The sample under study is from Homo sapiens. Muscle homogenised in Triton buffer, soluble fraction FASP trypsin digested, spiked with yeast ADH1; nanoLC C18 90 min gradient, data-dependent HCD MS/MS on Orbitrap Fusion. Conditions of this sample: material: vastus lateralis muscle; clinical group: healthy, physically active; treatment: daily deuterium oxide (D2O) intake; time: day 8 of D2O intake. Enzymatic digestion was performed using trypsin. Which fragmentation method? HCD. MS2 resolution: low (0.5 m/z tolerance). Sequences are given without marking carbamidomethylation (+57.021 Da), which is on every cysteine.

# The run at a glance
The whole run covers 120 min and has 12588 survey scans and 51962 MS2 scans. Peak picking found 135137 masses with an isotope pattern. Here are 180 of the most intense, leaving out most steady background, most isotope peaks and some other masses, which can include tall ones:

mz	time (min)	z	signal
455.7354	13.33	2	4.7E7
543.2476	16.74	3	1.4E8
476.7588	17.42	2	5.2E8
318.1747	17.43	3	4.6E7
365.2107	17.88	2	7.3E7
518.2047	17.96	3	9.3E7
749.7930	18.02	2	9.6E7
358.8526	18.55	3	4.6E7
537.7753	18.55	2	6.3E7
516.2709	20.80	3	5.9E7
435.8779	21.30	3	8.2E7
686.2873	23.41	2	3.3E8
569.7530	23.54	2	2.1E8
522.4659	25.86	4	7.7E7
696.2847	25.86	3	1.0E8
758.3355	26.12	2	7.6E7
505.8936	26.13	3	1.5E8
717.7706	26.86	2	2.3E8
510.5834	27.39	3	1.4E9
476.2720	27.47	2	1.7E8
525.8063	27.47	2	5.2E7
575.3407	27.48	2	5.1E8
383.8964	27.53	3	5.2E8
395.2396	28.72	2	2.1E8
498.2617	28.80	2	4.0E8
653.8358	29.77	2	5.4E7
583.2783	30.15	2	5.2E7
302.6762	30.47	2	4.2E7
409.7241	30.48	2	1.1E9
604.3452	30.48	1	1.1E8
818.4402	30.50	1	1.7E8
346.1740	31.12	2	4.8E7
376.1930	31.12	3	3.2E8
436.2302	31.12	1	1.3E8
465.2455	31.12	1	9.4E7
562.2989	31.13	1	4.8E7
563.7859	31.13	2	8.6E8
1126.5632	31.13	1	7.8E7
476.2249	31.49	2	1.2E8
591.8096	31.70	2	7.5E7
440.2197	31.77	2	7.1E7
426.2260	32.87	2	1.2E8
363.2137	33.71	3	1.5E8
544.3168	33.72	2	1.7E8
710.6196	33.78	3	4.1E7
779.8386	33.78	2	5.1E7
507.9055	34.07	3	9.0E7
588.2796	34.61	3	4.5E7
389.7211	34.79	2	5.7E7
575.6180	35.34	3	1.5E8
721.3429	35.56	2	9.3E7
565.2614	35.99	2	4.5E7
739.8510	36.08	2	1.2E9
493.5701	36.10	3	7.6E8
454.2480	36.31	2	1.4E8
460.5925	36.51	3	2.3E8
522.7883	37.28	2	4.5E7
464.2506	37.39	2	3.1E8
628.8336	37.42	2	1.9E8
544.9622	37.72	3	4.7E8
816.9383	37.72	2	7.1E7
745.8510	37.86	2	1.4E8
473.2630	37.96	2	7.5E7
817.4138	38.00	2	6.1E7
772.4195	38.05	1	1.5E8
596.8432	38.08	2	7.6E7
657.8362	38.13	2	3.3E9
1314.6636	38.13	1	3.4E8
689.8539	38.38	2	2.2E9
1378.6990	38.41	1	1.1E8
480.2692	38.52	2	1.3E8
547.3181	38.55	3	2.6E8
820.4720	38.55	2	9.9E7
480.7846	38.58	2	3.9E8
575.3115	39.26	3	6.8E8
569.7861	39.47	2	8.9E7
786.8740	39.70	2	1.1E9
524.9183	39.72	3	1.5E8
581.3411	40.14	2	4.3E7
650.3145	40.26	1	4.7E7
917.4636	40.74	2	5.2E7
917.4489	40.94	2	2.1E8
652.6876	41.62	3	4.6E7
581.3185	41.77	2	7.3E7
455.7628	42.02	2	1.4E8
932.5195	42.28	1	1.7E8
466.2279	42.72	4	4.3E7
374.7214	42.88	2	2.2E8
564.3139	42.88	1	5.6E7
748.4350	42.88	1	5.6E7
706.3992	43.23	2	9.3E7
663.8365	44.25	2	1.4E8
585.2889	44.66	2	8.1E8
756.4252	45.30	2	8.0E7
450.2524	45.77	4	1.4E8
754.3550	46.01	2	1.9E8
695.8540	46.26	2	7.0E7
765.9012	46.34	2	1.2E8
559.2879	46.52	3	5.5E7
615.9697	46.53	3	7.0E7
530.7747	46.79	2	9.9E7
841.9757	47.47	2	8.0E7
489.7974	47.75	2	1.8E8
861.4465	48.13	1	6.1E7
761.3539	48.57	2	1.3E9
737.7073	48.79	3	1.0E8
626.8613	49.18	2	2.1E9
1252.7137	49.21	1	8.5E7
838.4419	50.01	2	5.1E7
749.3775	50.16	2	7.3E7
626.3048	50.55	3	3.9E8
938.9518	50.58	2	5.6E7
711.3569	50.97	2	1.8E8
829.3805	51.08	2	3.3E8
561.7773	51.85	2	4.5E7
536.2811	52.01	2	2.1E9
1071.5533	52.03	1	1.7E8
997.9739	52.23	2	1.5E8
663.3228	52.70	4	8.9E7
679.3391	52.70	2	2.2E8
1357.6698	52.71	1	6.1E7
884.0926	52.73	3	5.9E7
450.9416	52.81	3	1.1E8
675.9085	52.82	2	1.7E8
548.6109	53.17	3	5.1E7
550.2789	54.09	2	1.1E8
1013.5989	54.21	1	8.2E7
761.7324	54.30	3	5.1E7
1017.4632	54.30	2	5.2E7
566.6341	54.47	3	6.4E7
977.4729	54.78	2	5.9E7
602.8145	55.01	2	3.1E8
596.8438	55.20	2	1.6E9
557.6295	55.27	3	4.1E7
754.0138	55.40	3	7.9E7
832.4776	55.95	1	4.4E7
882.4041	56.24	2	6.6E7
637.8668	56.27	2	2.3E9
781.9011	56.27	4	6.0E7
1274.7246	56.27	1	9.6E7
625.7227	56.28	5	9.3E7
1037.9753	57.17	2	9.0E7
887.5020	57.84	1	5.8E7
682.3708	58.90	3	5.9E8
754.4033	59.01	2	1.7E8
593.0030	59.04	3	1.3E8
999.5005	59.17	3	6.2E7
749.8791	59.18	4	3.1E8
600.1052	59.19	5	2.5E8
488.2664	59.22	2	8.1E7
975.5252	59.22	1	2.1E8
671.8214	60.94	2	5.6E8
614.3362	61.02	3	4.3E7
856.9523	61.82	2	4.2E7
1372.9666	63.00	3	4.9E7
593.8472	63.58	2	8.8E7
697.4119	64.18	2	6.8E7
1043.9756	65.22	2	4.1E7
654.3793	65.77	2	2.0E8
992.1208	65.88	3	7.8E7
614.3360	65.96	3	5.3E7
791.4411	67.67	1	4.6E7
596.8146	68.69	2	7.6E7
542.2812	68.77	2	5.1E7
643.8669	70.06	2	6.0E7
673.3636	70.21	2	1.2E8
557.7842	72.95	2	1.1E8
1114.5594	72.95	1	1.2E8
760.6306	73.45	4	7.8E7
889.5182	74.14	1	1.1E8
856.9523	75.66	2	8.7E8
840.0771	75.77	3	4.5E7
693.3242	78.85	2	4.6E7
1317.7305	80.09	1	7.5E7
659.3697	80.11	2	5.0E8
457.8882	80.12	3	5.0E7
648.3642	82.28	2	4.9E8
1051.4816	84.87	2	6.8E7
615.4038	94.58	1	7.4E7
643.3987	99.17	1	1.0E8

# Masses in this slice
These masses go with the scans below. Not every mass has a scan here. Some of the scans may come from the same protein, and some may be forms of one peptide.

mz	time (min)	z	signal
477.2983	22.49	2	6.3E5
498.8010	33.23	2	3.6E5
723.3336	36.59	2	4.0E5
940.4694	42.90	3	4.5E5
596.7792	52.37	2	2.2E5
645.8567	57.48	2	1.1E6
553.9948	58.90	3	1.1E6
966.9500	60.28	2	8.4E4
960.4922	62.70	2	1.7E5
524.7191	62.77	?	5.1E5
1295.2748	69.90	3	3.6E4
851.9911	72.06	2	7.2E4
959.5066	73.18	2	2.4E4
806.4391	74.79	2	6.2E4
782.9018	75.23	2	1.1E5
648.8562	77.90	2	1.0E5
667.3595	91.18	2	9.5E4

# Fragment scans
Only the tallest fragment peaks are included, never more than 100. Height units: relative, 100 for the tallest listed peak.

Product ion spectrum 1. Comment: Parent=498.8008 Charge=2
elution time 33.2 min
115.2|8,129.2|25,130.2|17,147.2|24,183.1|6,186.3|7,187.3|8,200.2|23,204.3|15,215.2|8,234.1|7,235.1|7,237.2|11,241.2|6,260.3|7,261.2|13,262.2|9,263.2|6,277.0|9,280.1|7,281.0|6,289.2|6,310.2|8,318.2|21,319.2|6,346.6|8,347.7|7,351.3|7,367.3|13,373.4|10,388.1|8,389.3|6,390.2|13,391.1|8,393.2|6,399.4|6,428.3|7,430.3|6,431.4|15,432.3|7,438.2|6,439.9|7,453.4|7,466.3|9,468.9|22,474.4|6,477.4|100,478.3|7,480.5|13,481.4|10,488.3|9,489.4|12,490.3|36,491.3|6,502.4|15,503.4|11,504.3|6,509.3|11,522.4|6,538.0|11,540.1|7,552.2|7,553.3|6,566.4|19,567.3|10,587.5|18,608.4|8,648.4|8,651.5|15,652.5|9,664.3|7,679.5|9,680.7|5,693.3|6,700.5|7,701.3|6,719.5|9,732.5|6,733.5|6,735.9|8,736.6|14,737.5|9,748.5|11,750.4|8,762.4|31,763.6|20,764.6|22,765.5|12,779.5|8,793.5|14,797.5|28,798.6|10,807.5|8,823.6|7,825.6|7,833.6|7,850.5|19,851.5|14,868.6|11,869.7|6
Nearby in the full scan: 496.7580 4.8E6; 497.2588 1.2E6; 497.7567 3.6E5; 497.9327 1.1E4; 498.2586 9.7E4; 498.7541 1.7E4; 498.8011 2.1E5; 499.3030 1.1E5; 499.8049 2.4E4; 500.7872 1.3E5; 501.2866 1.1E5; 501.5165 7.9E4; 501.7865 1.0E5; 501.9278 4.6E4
Matches: {"[+43.0058]-RPIVGLGGGK": "90%"}
Annotation:
m/z 147.2: y1
m/z 204.3: y2
m/z 261.2: y3
m/z 318.2: y4
m/z 431.4: y5
m/z 488.3: y6
m/z 587.5: y7
m/z 700.5: y8
m/z 797.5: y9
m/z 200.2: b1
m/z 509.3: b4
m/z 566.4: b5
m/z 679.5: b6
m/z 736.6: b7
m/z 793.5: b8
m/z 850.5: b9
m/z 129.2: y1-H2O
m/z 280.1: b2-NH3
m/z 393.2: b3-NH3
m/z 719.5: b7-NH3
m/z 833.6: b9-NH3
m/z 737.5: b7 13C
m/z 798.6: y9 13C

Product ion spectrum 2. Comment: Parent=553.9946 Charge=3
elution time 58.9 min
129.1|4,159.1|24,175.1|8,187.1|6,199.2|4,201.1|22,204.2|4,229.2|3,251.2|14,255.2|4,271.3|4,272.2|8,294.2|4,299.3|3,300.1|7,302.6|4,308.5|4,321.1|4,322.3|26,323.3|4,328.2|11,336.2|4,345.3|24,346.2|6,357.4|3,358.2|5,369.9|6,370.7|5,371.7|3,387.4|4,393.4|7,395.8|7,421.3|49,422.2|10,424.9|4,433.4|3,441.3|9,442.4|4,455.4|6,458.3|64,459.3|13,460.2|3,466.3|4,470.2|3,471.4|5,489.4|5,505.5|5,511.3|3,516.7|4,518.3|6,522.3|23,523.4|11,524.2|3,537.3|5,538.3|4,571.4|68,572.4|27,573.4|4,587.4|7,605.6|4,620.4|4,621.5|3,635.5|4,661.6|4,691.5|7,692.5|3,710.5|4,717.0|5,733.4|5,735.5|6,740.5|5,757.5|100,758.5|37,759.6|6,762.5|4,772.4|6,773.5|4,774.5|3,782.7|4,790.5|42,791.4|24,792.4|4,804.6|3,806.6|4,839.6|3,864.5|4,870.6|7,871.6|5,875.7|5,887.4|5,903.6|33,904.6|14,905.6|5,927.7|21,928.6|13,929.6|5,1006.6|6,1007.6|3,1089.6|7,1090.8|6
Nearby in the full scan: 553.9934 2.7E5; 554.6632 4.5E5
Matches: {"LHAVPSQGLWLLGLR": "99%"}
Annotation:
m/z 175.1: y1
m/z 345.3: y3
m/z 458.3: y4
m/z 571.4: y5
m/z 757.5: y6
m/z 870.6: y7
m/z 927.7: y8
m/z 251.2: b2
m/z 322.3: b3
m/z 421.3: b4
m/z 518.3: b5
m/z 733.4: b7
m/z 790.5: b8
m/z 395.8: b8++
m/z 903.6: b9
m/z 1089.6: b10
m/z 328.2: y3-NH3
m/z 441.3: y4-NH3
m/z 740.5: y6-NH3
m/z 587.4: b6-H2O
m/z 159.1: Imm-W
m/z 422.2: b4 13C
m/z 459.3: y4 13C
m/z 572.4: y5 13C
m/z 758.5: y6 13C
m/z 791.4: b8 13C
m/z 904.6: b9 13C
m/z 928.6: y8 13C

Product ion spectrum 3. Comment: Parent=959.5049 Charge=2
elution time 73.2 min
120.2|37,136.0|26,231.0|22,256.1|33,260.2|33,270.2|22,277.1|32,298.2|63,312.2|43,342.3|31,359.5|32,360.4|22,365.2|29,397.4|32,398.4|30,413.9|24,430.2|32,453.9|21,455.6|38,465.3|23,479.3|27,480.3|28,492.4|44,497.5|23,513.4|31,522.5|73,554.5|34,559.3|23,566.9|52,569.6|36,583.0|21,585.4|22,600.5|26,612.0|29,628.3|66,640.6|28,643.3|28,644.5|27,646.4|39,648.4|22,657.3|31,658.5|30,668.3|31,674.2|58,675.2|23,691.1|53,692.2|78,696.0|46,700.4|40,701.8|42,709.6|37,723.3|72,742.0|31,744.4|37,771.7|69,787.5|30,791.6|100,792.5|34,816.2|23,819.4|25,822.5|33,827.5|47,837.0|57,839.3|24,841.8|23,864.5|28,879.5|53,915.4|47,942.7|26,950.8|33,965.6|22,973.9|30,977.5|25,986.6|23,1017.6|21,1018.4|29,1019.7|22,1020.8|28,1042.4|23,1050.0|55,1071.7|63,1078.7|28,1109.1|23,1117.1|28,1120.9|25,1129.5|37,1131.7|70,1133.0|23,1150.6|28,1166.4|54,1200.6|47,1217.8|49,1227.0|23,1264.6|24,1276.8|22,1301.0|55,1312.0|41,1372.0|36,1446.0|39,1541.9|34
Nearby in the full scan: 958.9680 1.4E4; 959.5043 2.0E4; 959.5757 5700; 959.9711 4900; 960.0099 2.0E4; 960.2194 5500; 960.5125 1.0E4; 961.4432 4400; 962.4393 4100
Matches: {"[+43.0058]-DAFPEAIIVKPSDIFGR": "60%", "something unlisted": "40%"}
Annotation:
m/z 492.4: y4
m/z 791.6: y7
m/z 1018.4: y9
m/z 1131.7: y10
m/z 723.3: y13++
m/z 1541.9: y14
m/z 771.7: y14++
m/z 674.2: b6
m/z 787.5: b7
m/z 585.4: b5-H2O
m/z 950.8: precursor-H2O++
m/z 120.2: Imm-F
m/z 675.2: b6 13C
m/z 792.5: y7 13C

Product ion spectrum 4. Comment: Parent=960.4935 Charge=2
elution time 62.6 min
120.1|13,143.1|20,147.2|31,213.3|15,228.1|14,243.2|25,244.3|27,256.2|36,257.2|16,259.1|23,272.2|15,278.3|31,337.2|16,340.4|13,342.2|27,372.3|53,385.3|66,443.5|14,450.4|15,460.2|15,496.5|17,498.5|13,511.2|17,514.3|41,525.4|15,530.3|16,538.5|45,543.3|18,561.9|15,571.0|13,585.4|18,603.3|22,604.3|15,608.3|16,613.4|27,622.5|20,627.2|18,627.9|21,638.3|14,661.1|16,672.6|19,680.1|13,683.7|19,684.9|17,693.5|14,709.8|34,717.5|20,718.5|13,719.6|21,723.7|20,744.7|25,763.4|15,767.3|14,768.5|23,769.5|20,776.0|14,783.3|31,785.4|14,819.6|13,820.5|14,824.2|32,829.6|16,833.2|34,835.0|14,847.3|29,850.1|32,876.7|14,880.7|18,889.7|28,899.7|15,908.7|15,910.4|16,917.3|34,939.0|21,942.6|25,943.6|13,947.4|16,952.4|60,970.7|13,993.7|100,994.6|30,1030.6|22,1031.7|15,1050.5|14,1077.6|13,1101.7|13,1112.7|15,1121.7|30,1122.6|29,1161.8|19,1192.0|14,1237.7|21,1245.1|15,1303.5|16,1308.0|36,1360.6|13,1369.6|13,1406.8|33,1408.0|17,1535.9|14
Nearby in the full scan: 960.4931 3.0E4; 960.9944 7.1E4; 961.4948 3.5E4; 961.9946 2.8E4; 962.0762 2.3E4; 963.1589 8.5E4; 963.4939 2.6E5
Matches: {"[+43.0058]-VLEEVADKPQTEFLMK": "90%"}
Annotation:
m/z 147.2: y1
m/z 278.3: y2
m/z 538.5: y4
m/z 768.5: y6
m/z 993.7: y8
m/z 1121.7: y9
m/z 1308.0: y11
m/z 1406.8: y12
m/z 1535.9: y13
m/z 833.2: y14++
m/z 889.7: y15++
m/z 143.1: b1
m/z 256.2: b2
m/z 385.3: b3
m/z 514.3: b4
m/z 613.4: b5
m/z 910.4: b8-NH3
m/z 585.4: a5
m/z 952.4: precursor-NH3++
m/z 120.1: Imm-F
m/z 994.6: y8 13C

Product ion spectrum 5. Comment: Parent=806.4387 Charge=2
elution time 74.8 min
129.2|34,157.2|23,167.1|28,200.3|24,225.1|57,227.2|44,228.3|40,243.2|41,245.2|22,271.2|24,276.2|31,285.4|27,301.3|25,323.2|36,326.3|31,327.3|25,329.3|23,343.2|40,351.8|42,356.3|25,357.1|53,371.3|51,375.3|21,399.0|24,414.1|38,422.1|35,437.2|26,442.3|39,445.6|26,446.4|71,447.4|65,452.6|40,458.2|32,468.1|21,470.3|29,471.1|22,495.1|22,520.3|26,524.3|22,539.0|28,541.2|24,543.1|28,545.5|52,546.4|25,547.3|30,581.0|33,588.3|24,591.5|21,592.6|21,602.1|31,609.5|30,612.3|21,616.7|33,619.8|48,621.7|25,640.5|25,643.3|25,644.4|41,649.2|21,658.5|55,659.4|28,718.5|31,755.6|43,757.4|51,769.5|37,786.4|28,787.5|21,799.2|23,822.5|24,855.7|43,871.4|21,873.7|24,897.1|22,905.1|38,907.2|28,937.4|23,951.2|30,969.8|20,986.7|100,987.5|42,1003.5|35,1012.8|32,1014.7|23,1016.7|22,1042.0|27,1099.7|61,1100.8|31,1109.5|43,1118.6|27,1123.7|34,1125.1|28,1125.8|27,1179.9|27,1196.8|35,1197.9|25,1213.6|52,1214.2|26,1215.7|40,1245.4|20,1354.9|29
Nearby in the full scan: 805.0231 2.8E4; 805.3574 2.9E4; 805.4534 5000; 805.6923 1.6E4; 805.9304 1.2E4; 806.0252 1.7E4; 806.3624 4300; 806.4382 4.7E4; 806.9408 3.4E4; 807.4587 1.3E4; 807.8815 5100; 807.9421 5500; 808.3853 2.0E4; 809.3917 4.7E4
Matches: {"[+43.0058]-LNQNLNDVLVGLEK": "75%", "something unlisted": "25%"}
Annotation:
m/z 276.2: y2
m/z 446.4: y4
m/z 545.5: y5
m/z 658.5: y6
m/z 757.4: y7
m/z 437.2: y8++
m/z 986.7: y9
m/z 1099.7: y10
m/z 1213.6: y11
m/z 157.2: b1
m/z 271.2: b2
m/z 640.5: y6-H2O
m/z 243.2: a2
m/z 371.3: a3
m/z 129.2: a1 or y1-H2O
m/z 546.4: y5 13C
m/z 659.4: y6 13C
m/z 1100.8: y10 13C

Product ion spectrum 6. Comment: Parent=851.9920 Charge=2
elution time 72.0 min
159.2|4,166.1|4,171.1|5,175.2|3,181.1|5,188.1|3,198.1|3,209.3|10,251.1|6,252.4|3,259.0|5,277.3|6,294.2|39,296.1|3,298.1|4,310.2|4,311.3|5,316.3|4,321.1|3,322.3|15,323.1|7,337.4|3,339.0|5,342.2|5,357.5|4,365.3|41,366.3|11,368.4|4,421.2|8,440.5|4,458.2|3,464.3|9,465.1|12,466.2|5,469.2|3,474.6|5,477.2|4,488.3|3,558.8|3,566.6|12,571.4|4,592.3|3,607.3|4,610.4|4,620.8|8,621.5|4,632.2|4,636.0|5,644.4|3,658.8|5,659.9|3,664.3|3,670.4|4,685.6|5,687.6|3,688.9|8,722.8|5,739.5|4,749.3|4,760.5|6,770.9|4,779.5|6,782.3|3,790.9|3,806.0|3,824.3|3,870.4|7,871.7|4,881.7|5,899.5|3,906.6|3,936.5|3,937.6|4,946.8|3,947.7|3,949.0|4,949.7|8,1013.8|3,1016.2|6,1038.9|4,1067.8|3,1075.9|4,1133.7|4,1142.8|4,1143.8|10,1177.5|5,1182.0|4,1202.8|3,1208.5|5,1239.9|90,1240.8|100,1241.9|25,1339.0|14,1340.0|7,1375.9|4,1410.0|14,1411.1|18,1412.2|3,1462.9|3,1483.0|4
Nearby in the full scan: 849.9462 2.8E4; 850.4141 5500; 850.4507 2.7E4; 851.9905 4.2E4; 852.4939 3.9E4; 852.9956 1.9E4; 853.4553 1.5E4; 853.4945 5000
Compared with scan 2, the neutral mass is about 43.01 Da heavier. Shared peaks include that scan's y1 and y5. Shifted by that mass: scan 2's b2 to 294.2, b3 to 365.3, b4 to 464.3.
Matches: {"[+43.0058]-LHAVPSQGLWLLGLR": "85%", "something unlisted": "15%"}
Annotation:
m/z 175.2: y1
m/z 571.4: y5
m/z 1142.8: y10
m/z 1239.9: y11
m/z 620.8: y11++
m/z 1339.0: y12
m/z 1410.0: y13
m/z 294.2: b2
m/z 365.3: b3
m/z 464.3: b4
m/z 440.5: y4-H2O
m/z 739.5: y6-H2O
m/z 337.4: a3
m/z 159.2: Imm-W
m/z 366.3: b3 13C
m/z 1340.0: y12 13C

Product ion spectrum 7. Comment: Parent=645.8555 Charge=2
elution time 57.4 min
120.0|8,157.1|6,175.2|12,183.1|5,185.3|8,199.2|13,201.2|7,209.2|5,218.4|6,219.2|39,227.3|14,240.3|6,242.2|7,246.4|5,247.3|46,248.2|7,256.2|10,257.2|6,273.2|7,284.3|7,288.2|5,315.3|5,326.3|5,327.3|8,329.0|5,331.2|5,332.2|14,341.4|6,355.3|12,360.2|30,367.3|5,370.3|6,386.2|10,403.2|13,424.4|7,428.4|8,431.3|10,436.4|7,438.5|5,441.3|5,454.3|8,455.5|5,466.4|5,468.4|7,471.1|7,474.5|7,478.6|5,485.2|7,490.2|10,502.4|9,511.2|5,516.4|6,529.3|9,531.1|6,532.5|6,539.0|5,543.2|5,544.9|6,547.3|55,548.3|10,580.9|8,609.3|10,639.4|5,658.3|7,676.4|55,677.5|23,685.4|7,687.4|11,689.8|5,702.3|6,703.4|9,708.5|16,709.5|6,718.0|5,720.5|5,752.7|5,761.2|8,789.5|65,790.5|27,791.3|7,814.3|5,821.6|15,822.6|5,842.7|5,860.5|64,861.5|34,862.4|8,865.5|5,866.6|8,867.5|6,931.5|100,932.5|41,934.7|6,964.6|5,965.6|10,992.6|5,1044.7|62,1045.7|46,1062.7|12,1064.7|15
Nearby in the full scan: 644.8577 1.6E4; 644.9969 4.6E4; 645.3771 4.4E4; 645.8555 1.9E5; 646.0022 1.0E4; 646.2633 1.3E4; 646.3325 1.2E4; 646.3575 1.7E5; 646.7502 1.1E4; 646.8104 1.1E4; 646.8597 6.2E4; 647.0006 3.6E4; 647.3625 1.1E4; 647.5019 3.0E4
Matches: {"VFLAALEGSLDR": "99%"}
Annotation:
m/z 175.2: y1
m/z 403.2: y3
m/z 547.3: y5
m/z 676.4: y6
m/z 789.5: y7
m/z 860.5: y8
m/z 931.5: y9
m/z 1044.7: y10
m/z 247.3: b2
m/z 360.2: b3
m/z 431.3: b4
m/z 502.4: b5
m/z 157.1: y1-H2O
m/z 273.2: y2-NH3
m/z 529.3: y5-H2O
m/z 658.3: y6-H2O
m/z 219.2: a2
m/z 332.2: a3
m/z 386.2: y3-NH3 or y7-H2O++
m/z 548.3: y5 13C
m/z 677.5: y6 13C
m/z 790.5: y7 13C
m/z 861.5: y8 13C
m/z 932.5: y9 13C
m/z 1045.7: y10 13C

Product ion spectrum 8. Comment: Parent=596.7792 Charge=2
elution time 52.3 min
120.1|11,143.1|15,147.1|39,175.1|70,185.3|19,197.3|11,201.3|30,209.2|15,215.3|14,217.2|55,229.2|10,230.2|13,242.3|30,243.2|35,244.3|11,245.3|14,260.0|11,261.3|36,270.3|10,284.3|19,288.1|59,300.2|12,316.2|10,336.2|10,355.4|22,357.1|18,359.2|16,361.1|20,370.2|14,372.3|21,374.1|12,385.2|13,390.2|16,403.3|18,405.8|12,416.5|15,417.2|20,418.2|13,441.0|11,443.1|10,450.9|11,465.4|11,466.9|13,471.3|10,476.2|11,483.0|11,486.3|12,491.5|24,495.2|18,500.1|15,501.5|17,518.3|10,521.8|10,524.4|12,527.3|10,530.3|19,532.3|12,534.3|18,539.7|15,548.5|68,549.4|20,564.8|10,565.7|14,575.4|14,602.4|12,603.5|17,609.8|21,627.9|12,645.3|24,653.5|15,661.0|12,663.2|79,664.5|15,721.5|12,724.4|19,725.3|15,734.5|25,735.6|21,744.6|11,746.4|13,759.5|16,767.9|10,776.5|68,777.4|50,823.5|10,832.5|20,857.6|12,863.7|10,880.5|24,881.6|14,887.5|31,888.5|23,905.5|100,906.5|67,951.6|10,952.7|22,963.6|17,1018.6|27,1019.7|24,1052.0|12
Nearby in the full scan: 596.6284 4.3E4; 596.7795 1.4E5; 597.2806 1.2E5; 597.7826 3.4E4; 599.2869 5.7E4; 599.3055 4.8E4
Matches: {"MEELSADEIR": "98%"}
Annotation:
m/z 175.1: y1
m/z 288.1: y2
m/z 532.3: y4
m/z 603.5: y5
m/z 261.3: b2
m/z 390.2: b3
m/z 776.5: b7
m/z 905.5: b8
m/z 1018.6: b9
m/z 270.3: y2-H2O
m/z 243.2: b2-H2O
m/z 372.3: b3-H2O
m/z 887.5: b8-H2O
m/z 906.5: b8 13C

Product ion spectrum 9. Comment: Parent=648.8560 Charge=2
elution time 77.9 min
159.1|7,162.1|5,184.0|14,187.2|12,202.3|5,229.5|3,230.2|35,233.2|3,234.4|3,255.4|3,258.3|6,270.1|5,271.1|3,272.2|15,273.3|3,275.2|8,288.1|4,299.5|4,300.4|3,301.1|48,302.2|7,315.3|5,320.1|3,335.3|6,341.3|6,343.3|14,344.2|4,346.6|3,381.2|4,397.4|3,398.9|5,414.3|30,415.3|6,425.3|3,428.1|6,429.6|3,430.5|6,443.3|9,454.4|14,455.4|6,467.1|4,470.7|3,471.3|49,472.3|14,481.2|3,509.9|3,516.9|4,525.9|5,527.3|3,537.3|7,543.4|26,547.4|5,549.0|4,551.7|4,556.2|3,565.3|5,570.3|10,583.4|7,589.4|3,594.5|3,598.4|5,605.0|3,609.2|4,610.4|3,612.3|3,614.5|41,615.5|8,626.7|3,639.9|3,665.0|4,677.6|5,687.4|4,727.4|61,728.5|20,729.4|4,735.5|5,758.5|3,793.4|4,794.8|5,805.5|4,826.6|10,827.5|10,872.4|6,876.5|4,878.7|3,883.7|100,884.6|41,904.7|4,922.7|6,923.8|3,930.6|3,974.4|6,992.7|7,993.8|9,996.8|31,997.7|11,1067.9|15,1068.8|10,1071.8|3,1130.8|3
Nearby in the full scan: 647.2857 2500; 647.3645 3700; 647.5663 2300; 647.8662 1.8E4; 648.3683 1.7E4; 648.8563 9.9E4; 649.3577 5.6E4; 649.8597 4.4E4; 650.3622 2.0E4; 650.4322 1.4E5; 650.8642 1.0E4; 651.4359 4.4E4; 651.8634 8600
Matches: {"[+43.0058]-WALGVIAAEAPR": "90%"}
Annotation:
m/z 272.2: y2
m/z 343.3: y3
m/z 543.4: y5
m/z 614.5: y6
m/z 727.4: y7
m/z 826.6: y8
m/z 883.7: y9
m/z 996.8: y10
m/z 1067.9: y11
m/z 230.2: b1
m/z 301.1: b2
m/z 414.3: b3
m/z 471.3: b4
m/z 570.3: b5
m/z 202.3: a1
m/z 443.3: a4
m/z 159.1: Imm-W
m/z 415.3: b3 13C
m/z 615.5: y6 13C
m/z 728.5: y7 13C
m/z 884.6: y9 13C
m/z 997.7: y10 13C
m/z 1068.8: y11 13C

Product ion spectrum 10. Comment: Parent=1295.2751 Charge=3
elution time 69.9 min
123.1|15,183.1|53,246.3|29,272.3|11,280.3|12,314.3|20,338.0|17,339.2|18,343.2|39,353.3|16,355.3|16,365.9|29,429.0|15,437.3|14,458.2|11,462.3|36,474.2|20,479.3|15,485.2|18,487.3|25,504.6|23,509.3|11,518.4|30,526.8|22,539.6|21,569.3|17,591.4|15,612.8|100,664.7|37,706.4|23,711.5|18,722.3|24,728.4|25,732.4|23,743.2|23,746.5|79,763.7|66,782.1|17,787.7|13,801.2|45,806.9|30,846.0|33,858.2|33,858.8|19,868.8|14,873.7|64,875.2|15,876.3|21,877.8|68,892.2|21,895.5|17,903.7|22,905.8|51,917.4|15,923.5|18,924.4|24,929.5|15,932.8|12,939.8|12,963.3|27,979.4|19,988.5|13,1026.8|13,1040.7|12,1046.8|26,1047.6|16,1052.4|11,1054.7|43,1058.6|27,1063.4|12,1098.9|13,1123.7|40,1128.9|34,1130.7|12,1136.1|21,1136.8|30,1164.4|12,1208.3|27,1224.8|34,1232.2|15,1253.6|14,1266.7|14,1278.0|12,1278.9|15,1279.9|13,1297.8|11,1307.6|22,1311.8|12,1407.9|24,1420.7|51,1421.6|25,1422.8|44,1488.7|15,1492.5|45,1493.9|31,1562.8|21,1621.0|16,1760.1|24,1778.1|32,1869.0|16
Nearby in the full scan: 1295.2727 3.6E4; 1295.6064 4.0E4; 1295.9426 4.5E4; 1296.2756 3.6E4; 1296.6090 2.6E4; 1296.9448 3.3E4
Matches: {"[+42.0106]-SAAPGLLHQELSCPLCLQLFDAPVTAECGHSFCR": "90%"}
Annotation:
m/z 569.3: y4
m/z 706.4: y5
m/z 763.7: y6
m/z 923.5: y7
m/z 462.3: y7++
m/z 1052.4: y8
m/z 1123.7: y9
m/z 1224.8: y10
m/z 1420.7: y12
m/z 877.8: y15++
m/z 1054.7: y18++
m/z 272.3: b3
m/z 539.6: b6
m/z 1046.8: b10
m/z 1760.1: b16-NH3
m/z 1407.9: b26-H2O++
m/z 746.5: y13++ or y6-NH3
m/z 1047.6: b10 13C
m/z 1421.6: y12 13C

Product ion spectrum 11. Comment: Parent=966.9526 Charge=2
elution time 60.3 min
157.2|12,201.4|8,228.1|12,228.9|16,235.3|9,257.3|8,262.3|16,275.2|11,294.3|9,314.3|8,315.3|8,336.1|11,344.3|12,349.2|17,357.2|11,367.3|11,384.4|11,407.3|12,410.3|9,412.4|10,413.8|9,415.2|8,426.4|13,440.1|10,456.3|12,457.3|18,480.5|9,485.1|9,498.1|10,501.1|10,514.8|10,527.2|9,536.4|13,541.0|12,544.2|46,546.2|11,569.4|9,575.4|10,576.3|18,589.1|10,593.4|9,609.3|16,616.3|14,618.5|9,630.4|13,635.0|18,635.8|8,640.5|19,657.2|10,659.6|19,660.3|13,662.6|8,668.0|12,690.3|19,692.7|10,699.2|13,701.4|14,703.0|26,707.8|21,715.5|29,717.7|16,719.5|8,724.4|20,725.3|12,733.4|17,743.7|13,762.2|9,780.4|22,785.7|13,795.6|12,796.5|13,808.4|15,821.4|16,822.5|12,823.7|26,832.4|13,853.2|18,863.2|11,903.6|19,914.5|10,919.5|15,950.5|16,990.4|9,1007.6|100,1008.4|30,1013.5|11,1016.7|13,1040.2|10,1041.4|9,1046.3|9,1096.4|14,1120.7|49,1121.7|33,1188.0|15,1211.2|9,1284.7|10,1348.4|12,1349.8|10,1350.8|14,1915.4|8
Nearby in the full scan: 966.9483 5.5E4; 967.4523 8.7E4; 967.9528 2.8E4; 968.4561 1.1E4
Matches: {"[+43.0058]-IAENNDLLWMDYHQK": "80%", "something unlisted": "20%"}
Annotation:
m/z 275.2: y2
m/z 412.4: y3
m/z 575.4: y4
m/z 690.3: y5
m/z 821.4: y6
m/z 1007.6: y7
m/z 1120.7: y8
m/z 157.2: b1
m/z 228.1: b2
m/z 357.2: b3
m/z 257.3: y2-H2O
m/z 796.5: b7-NH3
m/z 1008.4: y7 13C
m/z 1121.7: y8 13C

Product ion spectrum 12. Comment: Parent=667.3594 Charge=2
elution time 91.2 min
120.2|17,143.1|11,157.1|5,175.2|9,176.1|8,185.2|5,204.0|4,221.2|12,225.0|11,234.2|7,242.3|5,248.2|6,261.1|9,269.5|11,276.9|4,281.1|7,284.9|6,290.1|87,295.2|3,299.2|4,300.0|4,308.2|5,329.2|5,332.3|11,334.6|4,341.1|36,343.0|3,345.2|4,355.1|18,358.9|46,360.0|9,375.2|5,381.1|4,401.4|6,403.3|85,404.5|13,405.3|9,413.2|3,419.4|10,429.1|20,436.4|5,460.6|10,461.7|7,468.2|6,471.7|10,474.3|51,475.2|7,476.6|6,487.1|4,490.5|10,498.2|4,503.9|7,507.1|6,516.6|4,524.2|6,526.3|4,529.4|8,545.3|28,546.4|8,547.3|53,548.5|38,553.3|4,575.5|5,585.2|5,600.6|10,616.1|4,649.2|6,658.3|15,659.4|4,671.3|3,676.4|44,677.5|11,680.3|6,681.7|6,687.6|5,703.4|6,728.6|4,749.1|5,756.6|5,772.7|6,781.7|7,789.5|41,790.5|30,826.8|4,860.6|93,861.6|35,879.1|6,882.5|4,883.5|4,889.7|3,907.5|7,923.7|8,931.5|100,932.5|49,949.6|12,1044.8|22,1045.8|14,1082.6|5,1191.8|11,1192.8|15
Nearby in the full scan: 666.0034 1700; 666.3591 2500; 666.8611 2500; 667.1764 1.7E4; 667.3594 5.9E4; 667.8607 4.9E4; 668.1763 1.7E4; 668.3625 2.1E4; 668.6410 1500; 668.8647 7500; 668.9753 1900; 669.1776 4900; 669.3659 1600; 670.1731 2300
Relative to scan 7, the neutral mass is about 43.01 Da heavier. The peaks in common include that scan's y1, y5, y6, y7, y8 and y9. Shifted by that mass: scan 7's b4 to 474.3, b5 to 545.3.
Matches: {"[+43.0058]-VFLAALEGSLDR": "90%"}
Annotation:
m/z 175.2: y1
m/z 290.1: y2
m/z 490.5: y4
m/z 547.3: y5
m/z 676.4: y6
m/z 789.5: y7
m/z 860.6: y8
m/z 931.5: y9
m/z 1191.8: y11
m/z 143.1: b1
m/z 474.3: b4
m/z 545.3: b5
m/z 529.4: y5-H2O
m/z 375.2: a3
m/z 403.3: y3 or b3
m/z 1044.8: y10 or b10
m/z 120.2: Imm-F
m/z 475.2: b4 13C
m/z 546.4: b5 13C
m/z 677.5: y6 13C
m/z 861.6: y8 13C
m/z 932.5: y9 13C

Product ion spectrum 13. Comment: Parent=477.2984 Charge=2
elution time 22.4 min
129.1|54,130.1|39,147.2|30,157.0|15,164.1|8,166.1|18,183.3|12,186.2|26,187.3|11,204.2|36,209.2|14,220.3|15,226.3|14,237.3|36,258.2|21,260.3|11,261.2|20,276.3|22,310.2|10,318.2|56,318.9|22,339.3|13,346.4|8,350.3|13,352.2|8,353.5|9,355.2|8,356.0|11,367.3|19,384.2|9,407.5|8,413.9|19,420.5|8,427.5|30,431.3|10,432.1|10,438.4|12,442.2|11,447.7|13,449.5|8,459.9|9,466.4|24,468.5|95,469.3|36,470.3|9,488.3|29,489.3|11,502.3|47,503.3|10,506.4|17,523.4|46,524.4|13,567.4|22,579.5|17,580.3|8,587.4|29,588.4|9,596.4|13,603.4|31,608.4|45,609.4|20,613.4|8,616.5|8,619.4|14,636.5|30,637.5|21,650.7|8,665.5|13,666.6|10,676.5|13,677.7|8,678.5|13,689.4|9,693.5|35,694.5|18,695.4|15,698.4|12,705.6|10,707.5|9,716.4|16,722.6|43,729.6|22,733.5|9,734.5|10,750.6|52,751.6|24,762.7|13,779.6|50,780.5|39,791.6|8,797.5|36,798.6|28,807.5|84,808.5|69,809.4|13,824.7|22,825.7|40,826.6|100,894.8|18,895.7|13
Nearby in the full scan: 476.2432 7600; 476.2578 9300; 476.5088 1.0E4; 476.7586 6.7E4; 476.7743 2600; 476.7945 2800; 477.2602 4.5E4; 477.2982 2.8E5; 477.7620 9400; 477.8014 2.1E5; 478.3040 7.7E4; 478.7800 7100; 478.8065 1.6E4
Compared with scan 1, the neutral mass is about 43.00 Da lighter. The peaks in common include scan 1's y1, y2, y3, y4, y5, y6, y7 and y9. Moved by the same mass: scan 1's b4 to 466.4, b5 to 523.4, b6 to 636.5, b7 to 693.5, b8 to 750.6.
Matches: {"RPIVGLGGGK": "99%"}
Annotation:
m/z 147.2: y1
m/z 204.2: y2
m/z 261.2: y3
m/z 318.2: y4
m/z 431.3: y5
m/z 488.3: y6
m/z 587.4: y7
m/z 797.5: y9
m/z 367.3: b3
m/z 466.4: b4
m/z 523.4: b5
m/z 636.5: b6
m/z 693.5: b7
m/z 750.6: b8
m/z 807.5: b9
m/z 186.2: y2-H2O
m/z 237.3: b2-NH3
m/z 350.3: b3-NH3
m/z 619.4: b6-NH3
m/z 676.5: b7-NH3
m/z 733.5: b8-NH3
m/z 226.3: a2
m/z 339.3: a3
m/z 438.4: a4
m/z 129.1: a1 or y1-H2O
m/z 468.5: precursor-H2O++
m/z 489.3: y6 13C
m/z 524.4: b5 13C
m/z 588.4: y7 13C
m/z 694.5: b7 13C
m/z 751.6: b8 13C

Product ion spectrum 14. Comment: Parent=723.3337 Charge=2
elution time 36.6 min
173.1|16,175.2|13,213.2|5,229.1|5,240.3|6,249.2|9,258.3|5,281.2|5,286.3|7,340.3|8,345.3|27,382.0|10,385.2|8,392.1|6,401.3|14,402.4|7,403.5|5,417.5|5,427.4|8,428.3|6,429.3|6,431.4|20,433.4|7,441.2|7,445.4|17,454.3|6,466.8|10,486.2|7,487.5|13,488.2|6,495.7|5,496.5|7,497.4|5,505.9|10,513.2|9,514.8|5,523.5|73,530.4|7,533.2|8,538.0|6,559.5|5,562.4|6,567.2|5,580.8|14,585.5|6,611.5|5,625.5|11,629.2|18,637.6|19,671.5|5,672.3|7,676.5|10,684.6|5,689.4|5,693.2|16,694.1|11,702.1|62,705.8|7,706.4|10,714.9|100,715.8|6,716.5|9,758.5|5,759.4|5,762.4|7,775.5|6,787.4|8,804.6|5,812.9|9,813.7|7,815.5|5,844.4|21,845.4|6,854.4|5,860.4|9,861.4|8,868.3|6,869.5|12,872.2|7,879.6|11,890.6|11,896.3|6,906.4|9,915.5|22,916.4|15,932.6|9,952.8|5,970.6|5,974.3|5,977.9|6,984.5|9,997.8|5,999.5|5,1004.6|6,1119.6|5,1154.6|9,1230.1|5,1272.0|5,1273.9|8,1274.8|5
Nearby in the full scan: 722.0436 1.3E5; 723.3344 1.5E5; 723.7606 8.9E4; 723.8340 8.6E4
Matches: {"[+43.0058]-ELDIAGDEDNRR": "90%"}
Annotation:
m/z 175.2: y1
m/z 445.4: y3
m/z 689.4: y5
m/z 431.4: y7++
m/z 932.6: y8
m/z 466.8: y8++
m/z 523.5: y9++
m/z 580.8: y10++
m/z 637.6: y11++
m/z 173.1: b1
m/z 286.3: b2
m/z 401.3: b3
m/z 585.5: b5
m/z 427.4: y3-H2O
m/z 787.4: y6-NH3
m/z 844.4: y7-NH3
m/z 915.5: y8-NH3
m/z 567.2: b5-H2O
m/z 258.3: a2
m/z 845.4: y7-NH3 13C
m/z 916.4: y8-NH3 13C

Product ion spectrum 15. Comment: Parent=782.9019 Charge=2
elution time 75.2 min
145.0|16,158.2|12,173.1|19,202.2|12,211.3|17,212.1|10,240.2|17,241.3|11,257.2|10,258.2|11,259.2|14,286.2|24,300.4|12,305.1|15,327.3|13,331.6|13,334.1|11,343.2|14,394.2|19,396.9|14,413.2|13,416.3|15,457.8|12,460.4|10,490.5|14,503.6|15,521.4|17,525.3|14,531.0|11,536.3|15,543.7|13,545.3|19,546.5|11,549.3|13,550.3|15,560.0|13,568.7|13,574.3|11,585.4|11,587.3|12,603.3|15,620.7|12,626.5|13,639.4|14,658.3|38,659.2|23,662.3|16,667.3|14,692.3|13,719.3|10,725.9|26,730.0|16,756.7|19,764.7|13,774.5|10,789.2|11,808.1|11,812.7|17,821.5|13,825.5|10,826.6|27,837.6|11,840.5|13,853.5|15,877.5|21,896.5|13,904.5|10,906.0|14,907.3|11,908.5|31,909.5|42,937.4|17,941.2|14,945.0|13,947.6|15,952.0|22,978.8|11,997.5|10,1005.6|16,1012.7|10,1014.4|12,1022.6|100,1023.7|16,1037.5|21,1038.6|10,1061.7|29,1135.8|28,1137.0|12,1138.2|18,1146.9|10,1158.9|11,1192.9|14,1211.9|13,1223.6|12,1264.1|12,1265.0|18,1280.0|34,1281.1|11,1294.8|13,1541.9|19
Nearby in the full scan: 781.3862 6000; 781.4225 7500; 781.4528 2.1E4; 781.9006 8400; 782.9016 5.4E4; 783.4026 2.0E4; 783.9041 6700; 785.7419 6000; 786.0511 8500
Matches: {"[+43.0058]-ELGSLNSYLEQLR": "90%"}
Annotation:
m/z 416.3: y3
m/z 545.3: y4
m/z 658.3: y5
m/z 821.5: y6
m/z 908.5: y7
m/z 1022.6: y8
m/z 1135.8: y9
m/z 1280.0: y11
m/z 173.1: b1
m/z 286.2: b2
m/z 343.2: b3
m/z 907.3: b8
m/z 1005.6: y8-NH3
m/z 525.3: b5-H2O
m/z 639.4: b6-H2O
m/z 258.2: a2
m/z 1023.7: y8 13C
m/z 1281.1: y11 13C

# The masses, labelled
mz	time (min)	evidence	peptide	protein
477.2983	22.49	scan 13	RPIVGLGGGK	FHL3
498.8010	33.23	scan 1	[+43.0058]-RPIVGLGGGK	FHL3
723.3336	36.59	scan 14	[+43.0058]-ELDIAGDEDNRR	SH3BGR
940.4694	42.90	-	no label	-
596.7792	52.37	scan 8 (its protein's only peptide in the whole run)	MEELSADEIR	UBE4B (rests on one peptide)
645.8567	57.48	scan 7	VFLAALEGSLDR	TRIM72
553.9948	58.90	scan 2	LHAVPSQGLWLLGLR	TRIM72
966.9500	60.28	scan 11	[+43.0058]-IAENNDLLWMDYHQK (uncertain)	BIN1, if the peptide is right
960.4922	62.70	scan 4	[+43.0058]-VLEEVADKPQTEFLMK	TRIM72
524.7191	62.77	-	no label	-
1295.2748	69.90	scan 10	[+42.0106]-SAAPGLLHQELSCPLCLQLFDAPVTAECGHSFCR	TRIM72
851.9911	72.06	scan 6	[+43.0058]-LHAVPSQGLWLLGLR	TRIM72
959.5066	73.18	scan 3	[+43.0058]-DAFPEAIIVKPSDIFGR (uncertain)	NDUFA9, if the peptide is right
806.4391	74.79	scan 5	[+43.0058]-LNQNLNDVLVGLEK (uncertain)	BIN1, if the peptide is right
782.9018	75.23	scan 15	[+43.0058]-ELGSLNSYLEQLR	TRIM72
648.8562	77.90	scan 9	[+43.0058]-WALGVIAAEAPR	TRIM72
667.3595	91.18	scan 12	[+43.0058]-VFLAALEGSLDR	TRIM72

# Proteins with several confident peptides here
- Scans 2, 4, 6, 7, 9, 10, 12 and 15: 6 peptides of Tripartite motif-containing protein 72 (TRIM72, Q6ZMU5). These scans cover residues 2-35, 181-192, 208-220, 225-240, 357-368 and 372-386 of its 477 residues.